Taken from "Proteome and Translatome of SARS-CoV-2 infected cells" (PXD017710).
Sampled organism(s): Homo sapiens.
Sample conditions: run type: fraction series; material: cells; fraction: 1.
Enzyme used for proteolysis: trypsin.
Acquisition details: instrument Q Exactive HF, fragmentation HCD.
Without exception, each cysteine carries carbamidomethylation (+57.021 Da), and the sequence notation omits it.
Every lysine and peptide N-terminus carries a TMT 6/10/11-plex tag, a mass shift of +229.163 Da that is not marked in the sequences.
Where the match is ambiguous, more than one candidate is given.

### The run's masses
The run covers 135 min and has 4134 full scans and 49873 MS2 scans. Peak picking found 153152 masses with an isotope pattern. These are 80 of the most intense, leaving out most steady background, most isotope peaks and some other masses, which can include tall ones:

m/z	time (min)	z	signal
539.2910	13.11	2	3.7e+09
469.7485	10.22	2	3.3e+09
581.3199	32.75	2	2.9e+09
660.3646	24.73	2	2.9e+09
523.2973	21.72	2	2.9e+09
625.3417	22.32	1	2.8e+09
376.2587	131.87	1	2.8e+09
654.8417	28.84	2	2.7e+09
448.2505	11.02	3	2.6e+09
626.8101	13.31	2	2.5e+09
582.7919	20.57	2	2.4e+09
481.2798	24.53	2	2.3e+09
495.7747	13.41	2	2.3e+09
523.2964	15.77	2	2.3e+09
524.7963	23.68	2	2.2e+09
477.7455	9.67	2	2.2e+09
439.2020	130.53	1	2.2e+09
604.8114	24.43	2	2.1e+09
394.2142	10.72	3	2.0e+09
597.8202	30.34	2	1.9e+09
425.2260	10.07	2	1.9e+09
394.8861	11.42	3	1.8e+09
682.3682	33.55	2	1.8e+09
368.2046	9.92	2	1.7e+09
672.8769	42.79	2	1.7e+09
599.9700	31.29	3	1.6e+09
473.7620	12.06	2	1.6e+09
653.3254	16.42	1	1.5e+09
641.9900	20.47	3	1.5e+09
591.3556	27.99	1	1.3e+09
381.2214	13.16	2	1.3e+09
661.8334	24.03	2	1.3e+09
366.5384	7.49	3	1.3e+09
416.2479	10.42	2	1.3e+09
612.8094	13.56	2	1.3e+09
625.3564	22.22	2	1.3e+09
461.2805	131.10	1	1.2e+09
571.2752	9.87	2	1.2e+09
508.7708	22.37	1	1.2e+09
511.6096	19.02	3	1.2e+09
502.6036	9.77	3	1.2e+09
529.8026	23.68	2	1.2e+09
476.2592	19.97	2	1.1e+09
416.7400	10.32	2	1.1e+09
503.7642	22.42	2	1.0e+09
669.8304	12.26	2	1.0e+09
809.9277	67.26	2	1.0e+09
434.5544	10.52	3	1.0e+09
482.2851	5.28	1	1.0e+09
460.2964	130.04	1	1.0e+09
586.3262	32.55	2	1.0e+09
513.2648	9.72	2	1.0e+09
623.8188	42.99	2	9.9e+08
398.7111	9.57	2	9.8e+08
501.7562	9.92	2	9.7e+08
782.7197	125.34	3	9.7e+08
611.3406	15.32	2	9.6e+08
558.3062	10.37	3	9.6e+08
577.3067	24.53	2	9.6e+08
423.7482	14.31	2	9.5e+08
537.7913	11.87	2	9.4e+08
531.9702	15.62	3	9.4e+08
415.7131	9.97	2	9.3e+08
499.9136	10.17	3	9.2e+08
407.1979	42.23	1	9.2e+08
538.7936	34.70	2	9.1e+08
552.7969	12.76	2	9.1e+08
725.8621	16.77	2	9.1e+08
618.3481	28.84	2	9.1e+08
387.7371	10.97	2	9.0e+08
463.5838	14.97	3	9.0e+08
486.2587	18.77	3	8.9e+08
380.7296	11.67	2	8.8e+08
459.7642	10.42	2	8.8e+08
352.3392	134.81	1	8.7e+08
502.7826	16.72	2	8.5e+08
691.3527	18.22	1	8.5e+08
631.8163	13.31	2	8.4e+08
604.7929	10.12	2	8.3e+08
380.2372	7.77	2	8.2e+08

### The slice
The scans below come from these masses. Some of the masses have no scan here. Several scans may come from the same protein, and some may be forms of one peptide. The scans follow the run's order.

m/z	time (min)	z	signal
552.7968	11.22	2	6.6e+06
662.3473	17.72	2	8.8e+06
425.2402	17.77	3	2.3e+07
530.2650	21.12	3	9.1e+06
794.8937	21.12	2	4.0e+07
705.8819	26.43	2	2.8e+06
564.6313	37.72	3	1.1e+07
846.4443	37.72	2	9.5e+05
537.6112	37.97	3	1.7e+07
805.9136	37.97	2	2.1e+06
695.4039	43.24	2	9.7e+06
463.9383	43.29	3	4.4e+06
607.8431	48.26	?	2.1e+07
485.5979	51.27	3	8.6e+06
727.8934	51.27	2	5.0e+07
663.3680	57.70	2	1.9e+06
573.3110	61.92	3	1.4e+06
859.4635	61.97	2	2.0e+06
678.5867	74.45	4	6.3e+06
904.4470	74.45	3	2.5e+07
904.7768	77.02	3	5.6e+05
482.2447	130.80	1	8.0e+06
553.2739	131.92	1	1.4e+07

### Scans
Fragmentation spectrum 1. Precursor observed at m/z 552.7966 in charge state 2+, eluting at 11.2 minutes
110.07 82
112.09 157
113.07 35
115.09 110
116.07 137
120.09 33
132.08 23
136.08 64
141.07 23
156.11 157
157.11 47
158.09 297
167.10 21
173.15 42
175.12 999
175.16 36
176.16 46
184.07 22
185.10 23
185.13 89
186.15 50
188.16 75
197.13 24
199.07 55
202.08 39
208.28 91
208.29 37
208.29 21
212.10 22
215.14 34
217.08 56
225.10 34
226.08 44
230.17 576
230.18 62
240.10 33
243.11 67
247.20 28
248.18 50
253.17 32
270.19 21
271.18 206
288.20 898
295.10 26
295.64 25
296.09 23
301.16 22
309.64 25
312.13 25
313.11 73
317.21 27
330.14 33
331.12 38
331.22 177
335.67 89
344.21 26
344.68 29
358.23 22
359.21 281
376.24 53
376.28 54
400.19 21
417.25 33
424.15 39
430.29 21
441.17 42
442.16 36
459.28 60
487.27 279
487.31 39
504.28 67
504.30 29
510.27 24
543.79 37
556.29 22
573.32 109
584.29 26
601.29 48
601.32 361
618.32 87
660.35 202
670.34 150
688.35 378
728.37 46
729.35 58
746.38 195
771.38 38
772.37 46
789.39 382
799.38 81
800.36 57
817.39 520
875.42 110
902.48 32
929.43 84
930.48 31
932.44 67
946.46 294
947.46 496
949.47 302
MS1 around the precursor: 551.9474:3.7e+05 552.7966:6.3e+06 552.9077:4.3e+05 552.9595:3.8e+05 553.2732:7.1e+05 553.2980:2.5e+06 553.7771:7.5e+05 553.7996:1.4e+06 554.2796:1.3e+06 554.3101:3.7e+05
Labelled peaks:
mz,ion
175.12,y1
288.20,y2
417.25,y3
504.28,y4
618.32,y5
746.38,y6
359.21,b1
487.27,b2
601.32,b3
688.35,b4
817.39,b5
930.48,b6
157.11,y1-H2O
158.09,y1-NH3
270.19,y2-H2O
271.18,y2-NH3
601.29,y5-NH3
728.37,y6-H2O
729.35,y6-NH3
584.29,b3-NH3
670.34,b4-H2O
799.38,b5-H2O
800.36,b5-NH3
331.22,a1
459.28,a2
573.32,a3
660.35,a4
789.39,a5
902.48,a6
543.79,prec-H2O^2+
184.07,int(NS-H2O)
199.07,int(SE-H2O)
202.08,int(NS)
217.08,int(SE)
243.11,int(QN)
312.13,int(QNS-H2O)
313.11,int(NSE-H2O)
330.14,int(QNS)
331.12,int(NSE)
112.09,immonium R-NH3
230.17,intact tag
Sequence: EQNSELR, probability 99%
Protein: Periplakin (PPL, O60437)

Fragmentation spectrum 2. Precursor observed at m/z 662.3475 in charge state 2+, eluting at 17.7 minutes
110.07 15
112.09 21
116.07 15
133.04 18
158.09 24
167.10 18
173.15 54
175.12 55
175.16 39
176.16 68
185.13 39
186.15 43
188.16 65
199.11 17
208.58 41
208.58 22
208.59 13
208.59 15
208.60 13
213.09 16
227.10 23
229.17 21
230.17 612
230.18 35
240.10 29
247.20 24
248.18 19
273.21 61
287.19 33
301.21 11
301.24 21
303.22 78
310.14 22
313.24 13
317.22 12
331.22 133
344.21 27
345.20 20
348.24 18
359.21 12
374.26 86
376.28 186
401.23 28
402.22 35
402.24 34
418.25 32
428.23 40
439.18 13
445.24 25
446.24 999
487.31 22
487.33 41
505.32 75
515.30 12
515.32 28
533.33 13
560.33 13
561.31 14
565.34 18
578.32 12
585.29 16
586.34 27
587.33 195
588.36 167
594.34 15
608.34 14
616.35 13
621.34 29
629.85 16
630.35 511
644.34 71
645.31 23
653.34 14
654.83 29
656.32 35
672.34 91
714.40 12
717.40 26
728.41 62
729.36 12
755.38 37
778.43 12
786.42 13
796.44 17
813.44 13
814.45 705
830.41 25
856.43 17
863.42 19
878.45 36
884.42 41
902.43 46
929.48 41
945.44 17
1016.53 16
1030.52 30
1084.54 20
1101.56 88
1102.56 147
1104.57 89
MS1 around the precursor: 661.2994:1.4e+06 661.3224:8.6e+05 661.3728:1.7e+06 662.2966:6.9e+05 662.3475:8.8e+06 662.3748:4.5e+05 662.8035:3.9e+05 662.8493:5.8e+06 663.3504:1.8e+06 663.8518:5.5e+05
Labelled peaks:
mz,ion
376.28,y1
505.32,y2
878.45,y5
331.22,b1
446.24,b2
672.34,b4
487.31,y2-H2O
588.36,y3-CH4SO
717.40,y4-CH4SO
814.45,y5-CH4SO
929.48,y6-CH4SO
428.23,b2-H2O
755.38,b5-CH4SO
884.42,b6-CH4SO
303.22,a1
418.25,a2
515.30,a3
644.34,a4
630.35,prec-CH4SO^2+
653.34,prec-H2O^2+
230.17,intact tag
Sequence: TDPEM[Oxidation]EK, probability 98%
Protein: Periplakin (PPL, O60437)

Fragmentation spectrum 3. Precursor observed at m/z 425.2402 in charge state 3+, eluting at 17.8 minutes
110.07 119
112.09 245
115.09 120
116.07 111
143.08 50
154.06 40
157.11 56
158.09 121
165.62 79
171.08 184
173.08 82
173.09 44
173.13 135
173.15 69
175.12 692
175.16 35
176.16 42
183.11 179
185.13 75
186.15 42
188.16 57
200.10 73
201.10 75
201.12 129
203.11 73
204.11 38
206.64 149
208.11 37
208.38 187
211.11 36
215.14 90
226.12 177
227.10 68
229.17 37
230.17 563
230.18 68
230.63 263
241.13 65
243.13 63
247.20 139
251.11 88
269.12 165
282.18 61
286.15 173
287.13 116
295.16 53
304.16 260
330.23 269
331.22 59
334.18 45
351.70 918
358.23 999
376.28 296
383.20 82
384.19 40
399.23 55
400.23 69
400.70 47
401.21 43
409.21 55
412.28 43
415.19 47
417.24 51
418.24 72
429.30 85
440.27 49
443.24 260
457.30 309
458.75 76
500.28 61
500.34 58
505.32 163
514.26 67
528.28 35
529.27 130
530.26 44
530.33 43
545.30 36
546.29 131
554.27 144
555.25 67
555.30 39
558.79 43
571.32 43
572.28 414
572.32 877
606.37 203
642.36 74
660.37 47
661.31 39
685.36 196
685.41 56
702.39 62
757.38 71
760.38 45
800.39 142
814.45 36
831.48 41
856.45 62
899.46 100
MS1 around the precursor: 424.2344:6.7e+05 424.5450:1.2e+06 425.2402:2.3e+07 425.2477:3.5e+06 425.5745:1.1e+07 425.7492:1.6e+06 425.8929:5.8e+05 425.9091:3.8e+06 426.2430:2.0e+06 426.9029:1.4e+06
Labelled peaks:
mz,ion
175.12,y1
304.16,y2
230.63,y3^2+
295.16,y4^2+
702.39,y5
351.70,y5^2+
409.21,y6^2+
458.75,y7^2+
358.23,b1
457.30,b2
572.32,b3
685.41,b4
814.45,b5
157.11,y1-H2O
158.09,y1-NH3
286.15,y2-H2O
287.13,y2-NH3
443.24,y3-NH3
572.28,y4-NH3
685.36,y5-NH3
800.39,y6-NH3
400.70,y6-NH3^2+
899.46,y7-NH3
440.27,b2-NH3
555.30,b3-NH3
330.23,a1
429.30,a2
215.14,int(LE-CO)
243.13,int(LE)
399.23,int(LER)
415.19,int(ERE)
514.26,int(DLER)
528.28,int(LERE)
112.09,immonium R-NH3
230.17,intact tag
Sequence: QVDLERER, probability 99%
Protein: Periplakin (PPL, O60437)

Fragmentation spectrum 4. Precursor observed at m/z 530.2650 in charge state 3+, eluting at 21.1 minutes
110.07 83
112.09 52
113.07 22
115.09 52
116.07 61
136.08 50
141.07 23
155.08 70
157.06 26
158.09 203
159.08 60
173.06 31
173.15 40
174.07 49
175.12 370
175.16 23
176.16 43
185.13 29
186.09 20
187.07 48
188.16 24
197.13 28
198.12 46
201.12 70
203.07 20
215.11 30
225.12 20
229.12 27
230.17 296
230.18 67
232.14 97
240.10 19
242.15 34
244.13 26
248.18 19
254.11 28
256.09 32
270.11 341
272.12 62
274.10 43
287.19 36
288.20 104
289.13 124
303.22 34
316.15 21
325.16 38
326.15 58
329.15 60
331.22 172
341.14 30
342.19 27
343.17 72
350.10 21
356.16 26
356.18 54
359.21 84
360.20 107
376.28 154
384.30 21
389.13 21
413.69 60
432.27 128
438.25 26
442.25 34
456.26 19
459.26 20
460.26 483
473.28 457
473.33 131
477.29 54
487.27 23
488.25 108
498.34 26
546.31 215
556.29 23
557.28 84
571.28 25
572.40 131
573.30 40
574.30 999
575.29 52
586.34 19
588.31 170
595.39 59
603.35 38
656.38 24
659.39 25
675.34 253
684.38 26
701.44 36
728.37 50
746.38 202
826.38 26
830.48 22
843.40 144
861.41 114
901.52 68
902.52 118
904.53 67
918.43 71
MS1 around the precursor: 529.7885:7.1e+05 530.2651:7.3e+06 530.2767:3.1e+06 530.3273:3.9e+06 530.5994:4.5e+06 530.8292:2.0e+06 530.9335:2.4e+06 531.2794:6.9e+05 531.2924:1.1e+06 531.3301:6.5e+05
Labelled peaks:
mz,ion
175.12,y1
232.14,y2
360.20,y3
473.28,y4
588.31,y5
675.34,y6
746.38,y7
861.41,y8
918.43,y9
331.22,b1
460.26,b2
574.30,b3
728.37,b5
843.40,b6
158.09,y1-NH3
215.11,y2-NH3
342.19,y3-H2O
343.17,y3-NH3
456.26,y4-NH3
571.28,y5-NH3
442.25,b2-H2O
556.29,b3-H2O
557.28,b3-NH3
826.38,b6-NH3
303.22,a1
432.27,a2
546.31,a3
141.07,int(AS-H2O)
155.08,int(PG)
159.08,int(AS)
173.06,int(GD)
186.09,int(QG)
187.07,int(DA)
201.12,int(DL-CO)
203.07,int(SD)
229.12,int(DL)
242.15,int(LQ)
256.09,int(DAS-H2O)
270.11,int(PGD)
274.10,int(DAS)
316.15,int(SDL)
341.14,int(ENP)
389.13,int(DASD)
112.09,immonium R-NH3
230.17,intact tag
Sequence: TENPGDASDLQGR, probability 99%
Protein: Periplakin (PPL, O60437)

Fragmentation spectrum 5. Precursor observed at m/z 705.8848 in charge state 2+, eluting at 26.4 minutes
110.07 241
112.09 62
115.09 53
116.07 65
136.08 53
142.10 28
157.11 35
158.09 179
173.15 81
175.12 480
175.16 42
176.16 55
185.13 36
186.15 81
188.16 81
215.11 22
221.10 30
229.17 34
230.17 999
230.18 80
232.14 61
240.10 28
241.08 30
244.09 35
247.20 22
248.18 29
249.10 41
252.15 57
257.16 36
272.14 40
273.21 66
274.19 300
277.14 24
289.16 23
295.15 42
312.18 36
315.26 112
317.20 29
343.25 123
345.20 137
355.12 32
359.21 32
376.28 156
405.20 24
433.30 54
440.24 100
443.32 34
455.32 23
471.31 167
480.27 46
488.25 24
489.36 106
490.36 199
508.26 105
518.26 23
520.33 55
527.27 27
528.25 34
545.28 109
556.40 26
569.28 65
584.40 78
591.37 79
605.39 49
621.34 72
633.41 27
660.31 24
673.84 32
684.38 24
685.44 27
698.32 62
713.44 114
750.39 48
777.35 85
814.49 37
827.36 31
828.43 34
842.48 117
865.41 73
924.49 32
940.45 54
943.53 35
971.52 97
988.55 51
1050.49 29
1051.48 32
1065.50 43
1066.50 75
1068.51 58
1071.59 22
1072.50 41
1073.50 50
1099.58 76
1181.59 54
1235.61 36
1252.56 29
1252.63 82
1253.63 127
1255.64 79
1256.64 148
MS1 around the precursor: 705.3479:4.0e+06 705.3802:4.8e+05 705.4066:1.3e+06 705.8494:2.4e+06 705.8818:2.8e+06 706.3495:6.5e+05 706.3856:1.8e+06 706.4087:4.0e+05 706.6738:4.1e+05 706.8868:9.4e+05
Labelled peaks:
mz,ion
175.12,y1
312.18,y2
440.24,y3
569.28,y4
698.32,y5
827.36,y6
940.45,y7
1068.51,y8
343.25,b1
471.31,b2
584.40,b3
713.44,b4
842.48,b5
971.52,b6
1099.58,b7
157.11,y1-H2O
158.09,y1-NH3
295.15,y2-NH3
1050.49,y8-H2O
1051.48,y8-NH3
315.26,a1
443.32,a2
556.40,a3
685.44,a4
814.49,a5
943.53,a6
1071.59,a7
110.07,immonium H
112.09,immonium R-NH3
230.17,intact tag
Sequence: LQLEEEQHR, probability 99%
Protein: Periplakin (PPL, O60437)
Probable co-eluting peptide: DYLEDQQGGR [z=2] - y2 232.14, y3 289.16, b2 508.26, y5 545.28, b3 621.34, y6 660.31, b4 750.39, b5 865.41, y9 1065.50

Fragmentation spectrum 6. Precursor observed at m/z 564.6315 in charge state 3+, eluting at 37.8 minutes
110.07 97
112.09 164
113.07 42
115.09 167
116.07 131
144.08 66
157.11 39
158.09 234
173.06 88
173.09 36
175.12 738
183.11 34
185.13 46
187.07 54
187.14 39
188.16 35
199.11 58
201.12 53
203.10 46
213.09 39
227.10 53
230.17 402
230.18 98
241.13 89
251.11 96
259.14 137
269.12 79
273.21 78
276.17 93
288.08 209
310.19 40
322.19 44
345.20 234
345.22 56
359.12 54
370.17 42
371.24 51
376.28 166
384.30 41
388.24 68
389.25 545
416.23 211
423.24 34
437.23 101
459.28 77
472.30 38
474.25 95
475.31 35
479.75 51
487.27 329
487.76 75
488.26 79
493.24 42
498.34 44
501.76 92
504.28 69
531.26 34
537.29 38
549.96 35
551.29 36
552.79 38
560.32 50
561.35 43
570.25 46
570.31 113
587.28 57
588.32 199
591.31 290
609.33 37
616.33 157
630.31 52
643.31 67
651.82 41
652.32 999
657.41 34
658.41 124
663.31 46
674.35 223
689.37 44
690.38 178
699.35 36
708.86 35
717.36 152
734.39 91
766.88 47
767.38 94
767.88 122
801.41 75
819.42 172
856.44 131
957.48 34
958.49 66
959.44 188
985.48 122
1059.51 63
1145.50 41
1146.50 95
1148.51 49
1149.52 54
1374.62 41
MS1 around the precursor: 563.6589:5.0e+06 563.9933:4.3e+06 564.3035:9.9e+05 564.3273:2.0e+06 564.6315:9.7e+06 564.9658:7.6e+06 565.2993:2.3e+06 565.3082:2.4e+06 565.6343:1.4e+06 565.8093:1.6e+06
Labelled peaks:
mz,ion
175.12,y1
276.17,y2
389.25,y3
504.28,y4
591.31,y5
690.38,y6
819.42,y7
488.26,y8^2+
552.79,y9^2+
674.35,y12^2+
345.20,b1
416.23,b2
487.27,b3
588.32,b4
717.36,b5
437.23,b6^2+
501.76,b7^2+
551.29,b8^2+
652.32,b10^2+
708.86,b11^2+
157.11,y1-H2O
158.09,y1-NH3
259.14,y2-NH3
371.24,y3-H2O
801.41,y7-H2O
958.49,y8-NH3
479.75,y8-NH3^2+
570.31,b4-H2O
699.35,b5-H2O
856.44,b6-NH3
985.48,b7-NH3
493.24,b7-NH3^2+
643.31,b10-H2O^2+
388.24,a2
459.28,a3
560.32,a4
689.37,a5
173.09,int(AT)
112.09,immonium R-NH3
230.17,intact tag
Sequence: DAATEREVSDLTR, probability 99%
Protein: Periplakin (PPL, O60437)

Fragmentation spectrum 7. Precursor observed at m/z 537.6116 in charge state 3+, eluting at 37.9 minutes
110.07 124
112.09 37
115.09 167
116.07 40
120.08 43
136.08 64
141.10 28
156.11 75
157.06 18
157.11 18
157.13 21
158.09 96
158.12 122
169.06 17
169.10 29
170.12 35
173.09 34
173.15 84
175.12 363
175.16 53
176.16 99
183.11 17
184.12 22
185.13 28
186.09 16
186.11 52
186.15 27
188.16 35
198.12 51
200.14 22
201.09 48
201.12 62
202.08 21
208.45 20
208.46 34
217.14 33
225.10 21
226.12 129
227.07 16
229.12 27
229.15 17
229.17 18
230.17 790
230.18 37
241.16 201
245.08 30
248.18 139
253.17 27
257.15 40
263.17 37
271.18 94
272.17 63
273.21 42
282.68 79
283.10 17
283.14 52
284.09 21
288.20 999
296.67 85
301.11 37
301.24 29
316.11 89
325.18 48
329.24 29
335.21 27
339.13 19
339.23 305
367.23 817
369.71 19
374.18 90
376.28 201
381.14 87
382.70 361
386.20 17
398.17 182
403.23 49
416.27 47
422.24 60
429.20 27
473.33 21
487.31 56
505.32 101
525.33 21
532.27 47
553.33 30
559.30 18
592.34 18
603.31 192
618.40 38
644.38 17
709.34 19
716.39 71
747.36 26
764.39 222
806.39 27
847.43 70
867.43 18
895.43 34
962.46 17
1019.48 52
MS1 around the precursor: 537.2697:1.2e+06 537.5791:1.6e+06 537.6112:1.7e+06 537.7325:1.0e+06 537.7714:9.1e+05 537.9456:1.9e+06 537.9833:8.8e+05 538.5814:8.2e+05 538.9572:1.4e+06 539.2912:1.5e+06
Labelled peaks:
mz,ion
175.12,y1
288.20,y2
403.23,y3
532.27,y4
603.31,y5
716.39,y6
847.43,y7
962.46,y8
1019.48,y9
367.23,b1
184.12,b1^2+
592.34,b3
296.67,b3^2+
325.18,b4^2+
764.39,b5
382.70,b5^2+
895.43,b6
157.11,y1-H2O
158.09,y1-NH3
271.18,y2-NH3
386.20,y3-NH3
747.36,b5-NH3
374.18,b5-NH3^2+
339.23,a1
867.43,a6
157.13,int(IA-CO)
173.09,int(AE-CO)
185.13,int(IA)
186.09,int(QG)
198.12,int(PQ-CO)
201.09,int(AE)
201.12,int(DI-CO)
226.12,int(PQ)
227.07,int(ED-H2O)
229.12,int(DI)
245.08,int(ED)
283.14,int(PQG)
301.11,int(QGD)
316.11,int(AED)
398.17,int(PQGD)
429.20,int(IAED)
110.07,immonium H
112.09,immonium R-NH3
230.17,intact tag
Sequence: HPQGDMIAEDIR, probability 99%
Protein: Periplakin (PPL, O60437)

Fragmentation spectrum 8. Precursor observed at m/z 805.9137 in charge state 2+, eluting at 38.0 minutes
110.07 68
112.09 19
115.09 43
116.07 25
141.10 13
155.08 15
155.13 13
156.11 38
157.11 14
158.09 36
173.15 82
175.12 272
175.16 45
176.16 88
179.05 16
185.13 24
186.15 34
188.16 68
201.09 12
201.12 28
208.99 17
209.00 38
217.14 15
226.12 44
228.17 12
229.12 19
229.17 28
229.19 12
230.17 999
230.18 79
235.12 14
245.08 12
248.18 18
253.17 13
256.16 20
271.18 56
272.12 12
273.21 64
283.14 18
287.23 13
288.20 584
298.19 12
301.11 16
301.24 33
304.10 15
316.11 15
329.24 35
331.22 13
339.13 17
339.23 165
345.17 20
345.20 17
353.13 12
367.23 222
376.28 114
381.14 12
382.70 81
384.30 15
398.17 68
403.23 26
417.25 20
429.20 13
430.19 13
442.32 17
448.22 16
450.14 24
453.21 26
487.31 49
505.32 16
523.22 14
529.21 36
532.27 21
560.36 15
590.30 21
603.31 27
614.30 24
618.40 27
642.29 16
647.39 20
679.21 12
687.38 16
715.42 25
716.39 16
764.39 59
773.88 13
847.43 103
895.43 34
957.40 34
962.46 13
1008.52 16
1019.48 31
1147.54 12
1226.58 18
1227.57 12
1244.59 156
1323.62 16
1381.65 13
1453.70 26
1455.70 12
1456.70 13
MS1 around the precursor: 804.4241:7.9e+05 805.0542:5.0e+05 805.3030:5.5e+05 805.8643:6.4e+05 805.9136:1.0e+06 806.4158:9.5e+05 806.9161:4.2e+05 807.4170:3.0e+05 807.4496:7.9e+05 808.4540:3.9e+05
The same neutral mass as scan 7, at another charge and at about the same time. Shared peaks include scan 7's y2, y3, y4, y5, y6, y7, y8 and y9.
Labelled peaks:
mz,ion
175.12,y1
288.20,y2
403.23,y3
532.27,y4
603.31,y5
716.39,y6
847.43,y7
962.46,y8
1019.48,y9
1147.54,y10
1244.59,y11
367.23,b1
764.39,b5
895.43,b6
448.22,b6^2+
1008.52,b7
1323.62,b10
157.11,y1-H2O
158.09,y1-NH3
271.18,y2-NH3
1226.58,y11-H2O
1227.57,y11-NH3
339.23,a1
283.14,int(PQG)
301.11,int(QGD)
304.10,int(GDM)
316.11,int(AED)
398.17,int(PQGD)
429.20,int(IAED)
529.21,int(PQGDM)
642.29,int(PQGDMI)
110.07,immonium H
112.09,immonium R-NH3
230.17,intact tag
Sequence: HPQGDMIAEDIR, probability 99%
Protein: Periplakin (PPL, O60437)

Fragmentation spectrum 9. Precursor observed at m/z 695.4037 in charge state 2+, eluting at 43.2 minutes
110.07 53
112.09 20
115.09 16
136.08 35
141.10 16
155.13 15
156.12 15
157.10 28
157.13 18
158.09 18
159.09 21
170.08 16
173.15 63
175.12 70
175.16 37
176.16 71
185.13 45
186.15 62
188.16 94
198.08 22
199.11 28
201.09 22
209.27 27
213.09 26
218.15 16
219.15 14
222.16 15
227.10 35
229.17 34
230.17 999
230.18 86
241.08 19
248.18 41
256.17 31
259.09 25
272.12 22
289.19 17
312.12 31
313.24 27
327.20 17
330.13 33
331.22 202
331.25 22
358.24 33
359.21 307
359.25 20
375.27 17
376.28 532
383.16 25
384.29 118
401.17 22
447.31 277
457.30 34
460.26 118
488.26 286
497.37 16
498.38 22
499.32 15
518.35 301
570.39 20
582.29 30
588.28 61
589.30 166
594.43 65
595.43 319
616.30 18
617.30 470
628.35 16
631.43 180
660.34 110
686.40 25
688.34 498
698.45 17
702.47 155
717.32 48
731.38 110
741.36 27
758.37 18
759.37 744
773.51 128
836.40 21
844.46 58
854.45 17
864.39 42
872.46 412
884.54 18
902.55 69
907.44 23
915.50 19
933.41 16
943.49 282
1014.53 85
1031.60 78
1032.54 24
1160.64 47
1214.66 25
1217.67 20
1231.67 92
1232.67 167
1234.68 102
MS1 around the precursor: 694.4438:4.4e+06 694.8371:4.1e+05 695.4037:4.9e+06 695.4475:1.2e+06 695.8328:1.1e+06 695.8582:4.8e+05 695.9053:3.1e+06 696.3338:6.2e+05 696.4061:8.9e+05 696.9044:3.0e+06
Labelled peaks:
mz,ion
376.28,y1
447.31,y2
518.35,y3
631.43,y4
702.47,y5
773.51,y6
902.55,y7
1031.60,y8
359.21,b1
488.26,b2
617.30,b3
688.34,b4
759.37,b5
872.46,b6
943.49,b7
1014.53,b8
359.25,y1-NH3
884.54,y7-H2O
741.36,b5-H2O
854.45,b6-H2O
331.22,a1
460.26,a2
589.30,a3
660.34,a4
731.38,a5
844.46,a6
915.50,a7
686.40,prec-H2O^2+
157.13,int(AL-CO)
185.13,int(AL)
201.09,int(EA)
241.08,int(EE-H2O)
256.17,int(AAL)
259.09,int(EE)
272.12,int(EAA)
312.12,int(EEA-H2O)
327.20,int(AALA)
330.13,int(EEA)
401.17,int(EEAA)
230.17,intact tag
Sequence: EEEAALAAK, probability 99%
Protein: Periplakin (PPL, O60437)

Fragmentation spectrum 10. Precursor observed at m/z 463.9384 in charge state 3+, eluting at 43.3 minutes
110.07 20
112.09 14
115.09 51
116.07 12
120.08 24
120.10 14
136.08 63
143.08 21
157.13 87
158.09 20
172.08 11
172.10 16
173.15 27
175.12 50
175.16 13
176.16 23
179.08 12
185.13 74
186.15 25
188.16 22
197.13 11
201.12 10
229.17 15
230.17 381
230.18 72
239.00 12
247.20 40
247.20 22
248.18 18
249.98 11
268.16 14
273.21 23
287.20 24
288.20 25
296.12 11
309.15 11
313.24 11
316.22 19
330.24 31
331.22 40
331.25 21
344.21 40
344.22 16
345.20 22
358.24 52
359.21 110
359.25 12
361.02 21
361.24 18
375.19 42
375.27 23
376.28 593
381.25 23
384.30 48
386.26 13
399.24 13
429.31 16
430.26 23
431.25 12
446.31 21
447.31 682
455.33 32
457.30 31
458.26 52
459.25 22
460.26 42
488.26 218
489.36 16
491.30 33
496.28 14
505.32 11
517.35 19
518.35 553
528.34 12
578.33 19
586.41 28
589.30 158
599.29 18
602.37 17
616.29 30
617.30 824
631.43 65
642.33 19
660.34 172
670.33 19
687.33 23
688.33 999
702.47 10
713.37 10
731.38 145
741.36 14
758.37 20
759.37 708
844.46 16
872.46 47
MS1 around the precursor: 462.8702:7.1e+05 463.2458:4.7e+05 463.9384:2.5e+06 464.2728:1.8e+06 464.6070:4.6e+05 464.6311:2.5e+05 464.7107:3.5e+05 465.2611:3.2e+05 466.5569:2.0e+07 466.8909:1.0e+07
The same neutral mass as scan 9, at another charge and at about the same time. Recurring here: that scan's b4, b5, b6, y1, y2, y3, y4 and y5.
Labelled peaks:
mz,ion
376.28,y1
447.31,y2
518.35,y3
631.43,y4
316.22,y4^2+
702.47,y5
359.21,b1
488.26,b2
617.30,b3
688.33,b4
759.37,b5
872.46,b6
359.25,y1-NH3
599.29,b3-H2O
670.33,b4-H2O
741.36,b5-H2O
331.22,a1
460.26,a2
589.30,a3
660.34,a4
731.38,a5
844.46,a6
115.09,int(AA-CO)
143.08,int(AA)
157.13,int(AL-CO)
185.13,int(AL)
230.17,intact tag
Sequence: EEEAALAAK, probability 99%
Protein: Periplakin (PPL, O60437)

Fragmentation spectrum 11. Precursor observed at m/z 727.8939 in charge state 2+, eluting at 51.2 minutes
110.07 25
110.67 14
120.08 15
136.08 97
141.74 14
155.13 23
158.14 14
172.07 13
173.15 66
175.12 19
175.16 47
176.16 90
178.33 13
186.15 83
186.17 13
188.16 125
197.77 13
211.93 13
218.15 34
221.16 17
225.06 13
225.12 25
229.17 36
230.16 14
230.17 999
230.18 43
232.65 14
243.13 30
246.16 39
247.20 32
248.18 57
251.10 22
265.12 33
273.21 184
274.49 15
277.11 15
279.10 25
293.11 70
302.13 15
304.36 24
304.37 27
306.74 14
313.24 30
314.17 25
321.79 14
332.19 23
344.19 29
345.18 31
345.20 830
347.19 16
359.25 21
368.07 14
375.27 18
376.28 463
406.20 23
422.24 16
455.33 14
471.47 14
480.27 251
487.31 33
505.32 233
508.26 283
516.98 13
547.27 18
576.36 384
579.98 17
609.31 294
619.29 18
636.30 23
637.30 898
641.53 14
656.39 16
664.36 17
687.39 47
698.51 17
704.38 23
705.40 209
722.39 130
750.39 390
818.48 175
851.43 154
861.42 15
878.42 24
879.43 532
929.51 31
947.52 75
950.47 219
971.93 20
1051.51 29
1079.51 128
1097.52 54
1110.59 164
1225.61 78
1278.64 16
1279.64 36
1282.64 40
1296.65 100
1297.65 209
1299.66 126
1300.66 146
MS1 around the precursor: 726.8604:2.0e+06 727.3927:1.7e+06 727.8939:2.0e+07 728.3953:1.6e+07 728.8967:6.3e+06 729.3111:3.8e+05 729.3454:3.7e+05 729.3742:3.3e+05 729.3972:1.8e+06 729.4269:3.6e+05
Labelled peaks:
mz,ion
376.28,y1
505.32,y2
576.36,y3
705.40,y4
818.48,y5
947.52,y6
1110.59,y7
345.20,b1
508.26,b2
637.30,b3
750.39,b4
879.43,b5
950.47,b6
1079.51,b7
359.25,y1-NH3
487.31,y2-H2O
687.39,y4-H2O
929.51,y6-H2O
619.29,b3-H2O
861.42,b5-H2O
480.27,a2
609.31,a3
722.39,a4
851.43,a5
1051.51,a7
225.12,int(EL-H2O)
243.13,int(EL)
265.12,int(YE-CO)
293.11,int(YE)
314.17,int(LEA)
406.20,int(YEL)
136.08,immonium Y
230.17,intact tag
Sequence: DYELEAEK, probability 99%
Protein: Periplakin (PPL, O60437)

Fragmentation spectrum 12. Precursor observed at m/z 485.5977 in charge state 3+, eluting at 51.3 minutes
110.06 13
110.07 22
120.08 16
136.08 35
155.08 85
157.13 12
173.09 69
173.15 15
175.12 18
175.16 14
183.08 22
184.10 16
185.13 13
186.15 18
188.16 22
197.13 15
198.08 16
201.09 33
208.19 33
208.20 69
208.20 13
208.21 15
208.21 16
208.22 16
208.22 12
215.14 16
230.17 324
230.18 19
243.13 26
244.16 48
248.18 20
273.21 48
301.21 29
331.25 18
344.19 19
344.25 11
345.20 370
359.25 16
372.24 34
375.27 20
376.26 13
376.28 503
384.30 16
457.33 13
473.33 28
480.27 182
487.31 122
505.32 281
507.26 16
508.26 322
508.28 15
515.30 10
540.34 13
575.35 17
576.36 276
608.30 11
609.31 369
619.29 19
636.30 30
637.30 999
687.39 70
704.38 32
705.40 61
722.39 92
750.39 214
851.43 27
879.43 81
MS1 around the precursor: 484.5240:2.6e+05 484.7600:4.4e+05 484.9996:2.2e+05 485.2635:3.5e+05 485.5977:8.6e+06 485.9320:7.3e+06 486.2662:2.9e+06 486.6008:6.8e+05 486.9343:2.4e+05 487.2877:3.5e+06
Same neutral mass as scan 11, in a different charge state and at about the same time. The peaks in common include scan 11's b2, b3, b4, b5, y1, y2, y3 and y4.
Labelled peaks:
mz,ion
376.28,y1
505.32,y2
576.36,y3
705.40,y4
345.20,b1
508.26,b2
637.30,b3
750.39,b4
879.43,b5
359.25,y1-NH3
487.31,y2-H2O
244.16,y2-H2O^2+
687.39,y4-H2O
344.19,y4-H2O^2+
619.29,b3-H2O
480.27,a2
609.31,a3
722.39,a4
851.43,a5
173.09,int(EA-CO)
183.08,int(EA-H2O)
201.09,int(EA)
215.14,int(EL-CO)
243.13,int(EL)
136.08,immonium Y
230.17,intact tag
Sequence: DYELEAEK, probability 99%
Protein: Periplakin (PPL, O60437)

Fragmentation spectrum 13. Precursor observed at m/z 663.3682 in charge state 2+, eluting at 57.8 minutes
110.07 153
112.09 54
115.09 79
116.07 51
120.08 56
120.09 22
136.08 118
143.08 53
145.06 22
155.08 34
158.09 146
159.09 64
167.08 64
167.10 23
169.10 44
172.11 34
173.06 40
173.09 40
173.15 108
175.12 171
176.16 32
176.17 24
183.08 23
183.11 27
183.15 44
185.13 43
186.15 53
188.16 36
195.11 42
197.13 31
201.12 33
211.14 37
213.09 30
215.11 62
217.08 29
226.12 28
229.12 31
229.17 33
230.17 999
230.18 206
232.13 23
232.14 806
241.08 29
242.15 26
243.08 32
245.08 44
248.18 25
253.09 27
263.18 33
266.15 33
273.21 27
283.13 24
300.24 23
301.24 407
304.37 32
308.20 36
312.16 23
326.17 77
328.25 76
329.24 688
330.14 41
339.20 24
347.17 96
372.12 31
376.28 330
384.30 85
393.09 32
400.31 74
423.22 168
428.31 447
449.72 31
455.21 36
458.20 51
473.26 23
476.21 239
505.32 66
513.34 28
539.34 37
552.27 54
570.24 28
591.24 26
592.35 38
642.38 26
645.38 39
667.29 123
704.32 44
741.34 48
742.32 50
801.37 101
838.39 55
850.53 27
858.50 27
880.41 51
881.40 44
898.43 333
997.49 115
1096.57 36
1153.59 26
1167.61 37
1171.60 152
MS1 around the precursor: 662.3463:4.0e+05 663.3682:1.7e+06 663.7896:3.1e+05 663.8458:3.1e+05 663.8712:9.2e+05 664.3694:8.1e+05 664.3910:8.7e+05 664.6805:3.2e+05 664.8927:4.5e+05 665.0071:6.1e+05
Labelled peaks:
mz,ion
175.12,y1
232.14,y2
347.17,y3
476.21,y4
591.24,y5
704.32,y6
801.37,y7
898.43,y8
449.72,y8^2+
997.49,y9
329.24,b1
428.31,b2
850.53,b6
158.09,y1-NH3
215.11,y2-NH3
330.14,y3-NH3
458.20,y4-H2O
880.41,y8-H2O
881.40,y8-NH3
301.24,a1
400.31,a2
145.06,int(DG-CO)
173.06,int(DG)
183.15,int(PL-CO)
195.11,int(PP)
197.13,int(VP)
201.12,int(LD-CO)
211.14,int(PL)
217.08,int(DE-CO)
229.12,int(LD)
245.08,int(DE)
308.20,int(PPL)
326.17,int(PLD)
423.22,int(PPLD)
455.21,int(PLDE)
552.27,int(PPLDE)
570.24,int(PLDED)
667.29,int(PPLDED)
112.09,immonium R-NH3
230.17,intact tag
Sequence: VVPPLDEDGR, probability 99%
Protein: Cyclin-dependent kinase 2 (CDK2, P24941)

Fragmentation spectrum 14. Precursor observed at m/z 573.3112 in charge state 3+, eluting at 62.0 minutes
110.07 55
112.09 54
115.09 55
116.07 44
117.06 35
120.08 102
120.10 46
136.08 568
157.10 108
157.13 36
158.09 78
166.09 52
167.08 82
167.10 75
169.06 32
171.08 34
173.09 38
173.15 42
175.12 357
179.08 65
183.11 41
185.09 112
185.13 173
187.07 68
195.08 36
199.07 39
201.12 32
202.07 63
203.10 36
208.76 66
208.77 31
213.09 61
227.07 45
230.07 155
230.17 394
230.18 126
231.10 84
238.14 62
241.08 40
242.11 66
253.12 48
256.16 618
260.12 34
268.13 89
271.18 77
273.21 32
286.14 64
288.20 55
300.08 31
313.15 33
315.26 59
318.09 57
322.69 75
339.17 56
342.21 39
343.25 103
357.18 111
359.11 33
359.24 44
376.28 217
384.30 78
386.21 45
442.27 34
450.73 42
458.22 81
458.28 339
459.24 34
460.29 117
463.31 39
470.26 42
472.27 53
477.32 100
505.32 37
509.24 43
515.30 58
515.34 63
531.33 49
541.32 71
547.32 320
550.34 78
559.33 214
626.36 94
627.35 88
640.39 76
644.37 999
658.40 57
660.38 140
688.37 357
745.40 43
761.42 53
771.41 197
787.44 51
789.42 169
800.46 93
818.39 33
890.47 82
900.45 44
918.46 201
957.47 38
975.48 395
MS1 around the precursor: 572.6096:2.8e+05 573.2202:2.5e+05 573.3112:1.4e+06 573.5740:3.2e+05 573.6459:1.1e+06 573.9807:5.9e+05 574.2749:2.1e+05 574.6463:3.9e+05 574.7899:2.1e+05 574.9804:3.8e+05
Labelled peaks:
mz,ion
175.12,y1
288.20,y2
359.24,y3
460.29,y4
547.32,y5
644.37,y6
322.69,y6^2+
800.46,y8
343.25,b1
458.28,b2
559.33,b3
688.37,b4
789.42,b5
918.46,b6
975.48,b7
158.09,y1-NH3
271.18,y2-NH3
342.21,y3-NH3
626.36,y6-H2O
627.35,y6-NH3
541.32,b3-H2O
771.41,b5-H2O
900.45,b6-H2O
957.47,b7-H2O
315.26,a1
531.33,a3
660.38,a4
761.42,a5
890.47,a6
157.10,int(GV)
157.13,int(AI-CO)
167.08,int(PS-H2O)
169.06,int(EG-H2O)
173.09,int(TA)
185.09,int(PS)
185.13,int(AI)
187.07,int(EG)
203.10,int(TE-CO)
213.09,int(TE-H2O)
231.10,int(TE)
242.11,int(STA-H2O)
260.12,int(STA)
268.13,int(EGV-H2O)
286.14,int(EGV)
357.18,int(PSTA)
470.26,int(PSTAI)
112.09,immonium R-NH3
230.17,intact tag
Sequence: LDTETEGVPSTAIR, probability 99%
Protein: Cyclin-dependent kinase 2 (CDK2, P24941)

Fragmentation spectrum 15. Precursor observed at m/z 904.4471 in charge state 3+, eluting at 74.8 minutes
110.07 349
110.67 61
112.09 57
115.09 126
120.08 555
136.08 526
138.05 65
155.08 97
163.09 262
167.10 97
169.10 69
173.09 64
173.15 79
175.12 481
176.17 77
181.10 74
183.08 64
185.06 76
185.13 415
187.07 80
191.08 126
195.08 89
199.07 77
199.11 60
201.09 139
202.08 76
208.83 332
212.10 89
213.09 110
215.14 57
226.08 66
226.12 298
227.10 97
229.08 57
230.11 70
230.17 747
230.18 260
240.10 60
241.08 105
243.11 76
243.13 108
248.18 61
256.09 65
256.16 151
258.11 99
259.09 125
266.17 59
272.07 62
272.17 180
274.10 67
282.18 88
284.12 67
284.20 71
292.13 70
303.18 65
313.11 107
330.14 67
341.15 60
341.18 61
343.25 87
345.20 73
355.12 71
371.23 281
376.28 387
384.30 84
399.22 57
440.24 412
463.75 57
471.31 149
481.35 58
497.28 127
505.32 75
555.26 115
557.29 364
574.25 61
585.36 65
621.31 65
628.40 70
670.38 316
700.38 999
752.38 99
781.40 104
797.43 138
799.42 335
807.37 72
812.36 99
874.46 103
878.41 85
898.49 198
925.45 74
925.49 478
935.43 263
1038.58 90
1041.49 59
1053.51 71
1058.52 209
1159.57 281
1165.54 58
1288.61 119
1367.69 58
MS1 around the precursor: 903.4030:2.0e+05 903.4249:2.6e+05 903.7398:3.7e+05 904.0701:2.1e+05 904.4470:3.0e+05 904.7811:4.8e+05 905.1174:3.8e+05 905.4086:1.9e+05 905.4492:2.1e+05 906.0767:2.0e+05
Labelled peaks:
mz,ion
175.12,y1
303.18,y2
440.24,y3
555.26,y4
812.36,y6
925.45,y7
1053.51,y8
343.25,b1
471.31,b2
585.36,b3
700.38,b4
797.43,b5
925.49,b6
1038.58,b7
1367.69,b10
341.15,int(DPQ)
110.07,immonium H
112.09,immonium R-NH3
136.08,immonium Y
230.17,intact tag
Sequence: LQNDPQLEAEYQQLQEDHQR, probability 99%
Protein: Periplakin (PPL, O60437)

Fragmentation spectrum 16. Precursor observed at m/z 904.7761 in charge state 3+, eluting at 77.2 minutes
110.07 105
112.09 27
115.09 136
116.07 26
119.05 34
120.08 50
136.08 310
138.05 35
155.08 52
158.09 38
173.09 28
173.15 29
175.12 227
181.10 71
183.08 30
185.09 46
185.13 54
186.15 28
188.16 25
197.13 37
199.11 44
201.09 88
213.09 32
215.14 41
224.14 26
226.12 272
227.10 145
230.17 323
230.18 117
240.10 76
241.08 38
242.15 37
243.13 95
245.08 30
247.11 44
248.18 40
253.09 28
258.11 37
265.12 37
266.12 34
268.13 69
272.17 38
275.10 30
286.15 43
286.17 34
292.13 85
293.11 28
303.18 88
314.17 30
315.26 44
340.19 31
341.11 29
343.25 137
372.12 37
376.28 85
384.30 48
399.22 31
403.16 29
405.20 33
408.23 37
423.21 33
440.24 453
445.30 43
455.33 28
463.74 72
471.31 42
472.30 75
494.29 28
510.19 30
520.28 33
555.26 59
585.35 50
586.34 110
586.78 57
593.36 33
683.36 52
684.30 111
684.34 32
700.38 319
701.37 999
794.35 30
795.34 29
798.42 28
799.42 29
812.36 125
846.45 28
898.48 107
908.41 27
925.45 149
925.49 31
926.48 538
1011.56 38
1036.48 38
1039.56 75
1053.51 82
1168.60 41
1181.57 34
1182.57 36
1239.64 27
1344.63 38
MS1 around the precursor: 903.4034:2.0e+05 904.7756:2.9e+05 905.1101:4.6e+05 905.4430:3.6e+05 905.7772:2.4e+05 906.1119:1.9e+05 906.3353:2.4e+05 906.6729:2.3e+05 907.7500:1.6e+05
Compared with scan 15, the neutral mass is about 0.99 Da heavier. Shared peaks include scan 15's b2, y1, y2, y3, y4, y6, y7 and y8. Moved by the same mass: scan 15's b3 to 586.34, b4 to 701.37, b5 to 798.42, b6 to 926.48, b7 to 1039.56.
Labelled peaks:
mz,ion
175.12,y1
303.18,y2
440.24,y3
555.26,y4
684.30,y5
812.36,y6
925.45,y7
1053.51,y8
1181.57,y9
1344.63,y10
343.25,b1
471.31,b2
586.34,b3
701.37,b4
798.42,b5
926.48,b6
1039.56,b7
1168.60,b8
1239.64,b9
158.09,y1-NH3
286.15,y2-NH3
423.21,y3-NH3
794.35,y6-H2O
795.34,y6-NH3
1036.48,y8-NH3
683.36,b4-H2O
684.34,b4-NH3
315.26,a1
898.48,a6
1011.56,a7
173.09,int(EA-CO)
183.08,int(EA-H2O)
185.09,int(DP-CO)
201.09,int(EA)
213.09,int(DP)
215.14,int(LE-CO)
226.12,int(PQ)
240.10,int(QE-H2O)
242.15,int(QL)
243.13,int(LE)
245.08,int(ED)
253.09,int(DH)
258.11,int(QE)
265.12,int(EY-CO)
266.12,int(HQ)
275.10,int(EY-H2O)
292.13,int(YQ)
293.11,int(EY)
314.17,int(LEA)
510.19,int(QEDH)
110.07,immonium H
112.09,immonium R-NH3
136.08,immonium Y
230.17,intact tag
799.42,b5 isotope
1182.57,y9 isotope
Sequence: LQN[Deamidated]DPQLEAEYQQLQEDHQR, probability 60%; or LQ[Deamidated]NDPQLEAEYQQLQEDHQR, probability 35%
The site of the modification is ambiguous.
Protein: Periplakin (PPL, O60437)

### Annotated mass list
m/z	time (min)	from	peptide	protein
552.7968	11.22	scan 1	EQNSELR	PPL
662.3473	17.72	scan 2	TDPEM[Oxidation]EK	PPL
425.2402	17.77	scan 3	QVDLERER	PPL
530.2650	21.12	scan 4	TENPGDASDLQGR	PPL
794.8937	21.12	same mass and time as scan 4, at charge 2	TENPGDASDLQGR	PPL
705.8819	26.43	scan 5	LQLEEEQHR	PPL
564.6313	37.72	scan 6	DAATEREVSDLTR	PPL
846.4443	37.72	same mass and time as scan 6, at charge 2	DAATEREVSDLTR	PPL
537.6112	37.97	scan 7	HPQGDMIAEDIR	PPL
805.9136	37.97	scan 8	HPQGDMIAEDIR	PPL
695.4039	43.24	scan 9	EEEAALAAK	PPL
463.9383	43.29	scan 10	EEEAALAAK	PPL
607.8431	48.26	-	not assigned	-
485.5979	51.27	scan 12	DYELEAEK	PPL
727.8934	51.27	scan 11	DYELEAEK	PPL
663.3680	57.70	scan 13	VVPPLDEDGR	CDK2
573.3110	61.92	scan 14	LDTETEGVPSTAIR	CDK2
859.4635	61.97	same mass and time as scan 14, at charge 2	LDTETEGVPSTAIR	CDK2
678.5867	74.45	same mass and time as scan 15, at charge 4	LQNDPQLEAEYQQLQEDHQR	PPL
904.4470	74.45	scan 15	LQNDPQLEAEYQQLQEDHQR	PPL
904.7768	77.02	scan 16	LQN[Deamidated]DPQLEAEYQQLQEDHQR (site uncertain)	PPL
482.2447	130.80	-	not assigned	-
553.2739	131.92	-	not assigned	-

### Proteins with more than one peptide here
- Scans 1, 2, 3, 4, 5, 6, 7, 8, 9, 10, 11, 12, 15 and 16: 10 peptides of Periplakin (PPL, O60437). These scans cover residues 97-108, 189-195, 493-505, 800-807, 837-845, 1060-1079, 1123-1135, 1240-1246, 1322-1329 and 1464-1472 of its 1756 residues.
- Scans 13 and 14: 2 peptides of Cyclin-dependent kinase 2 (CDK2, P24941). These scans cover residues 37-50 and 251-260 of its 298 residues.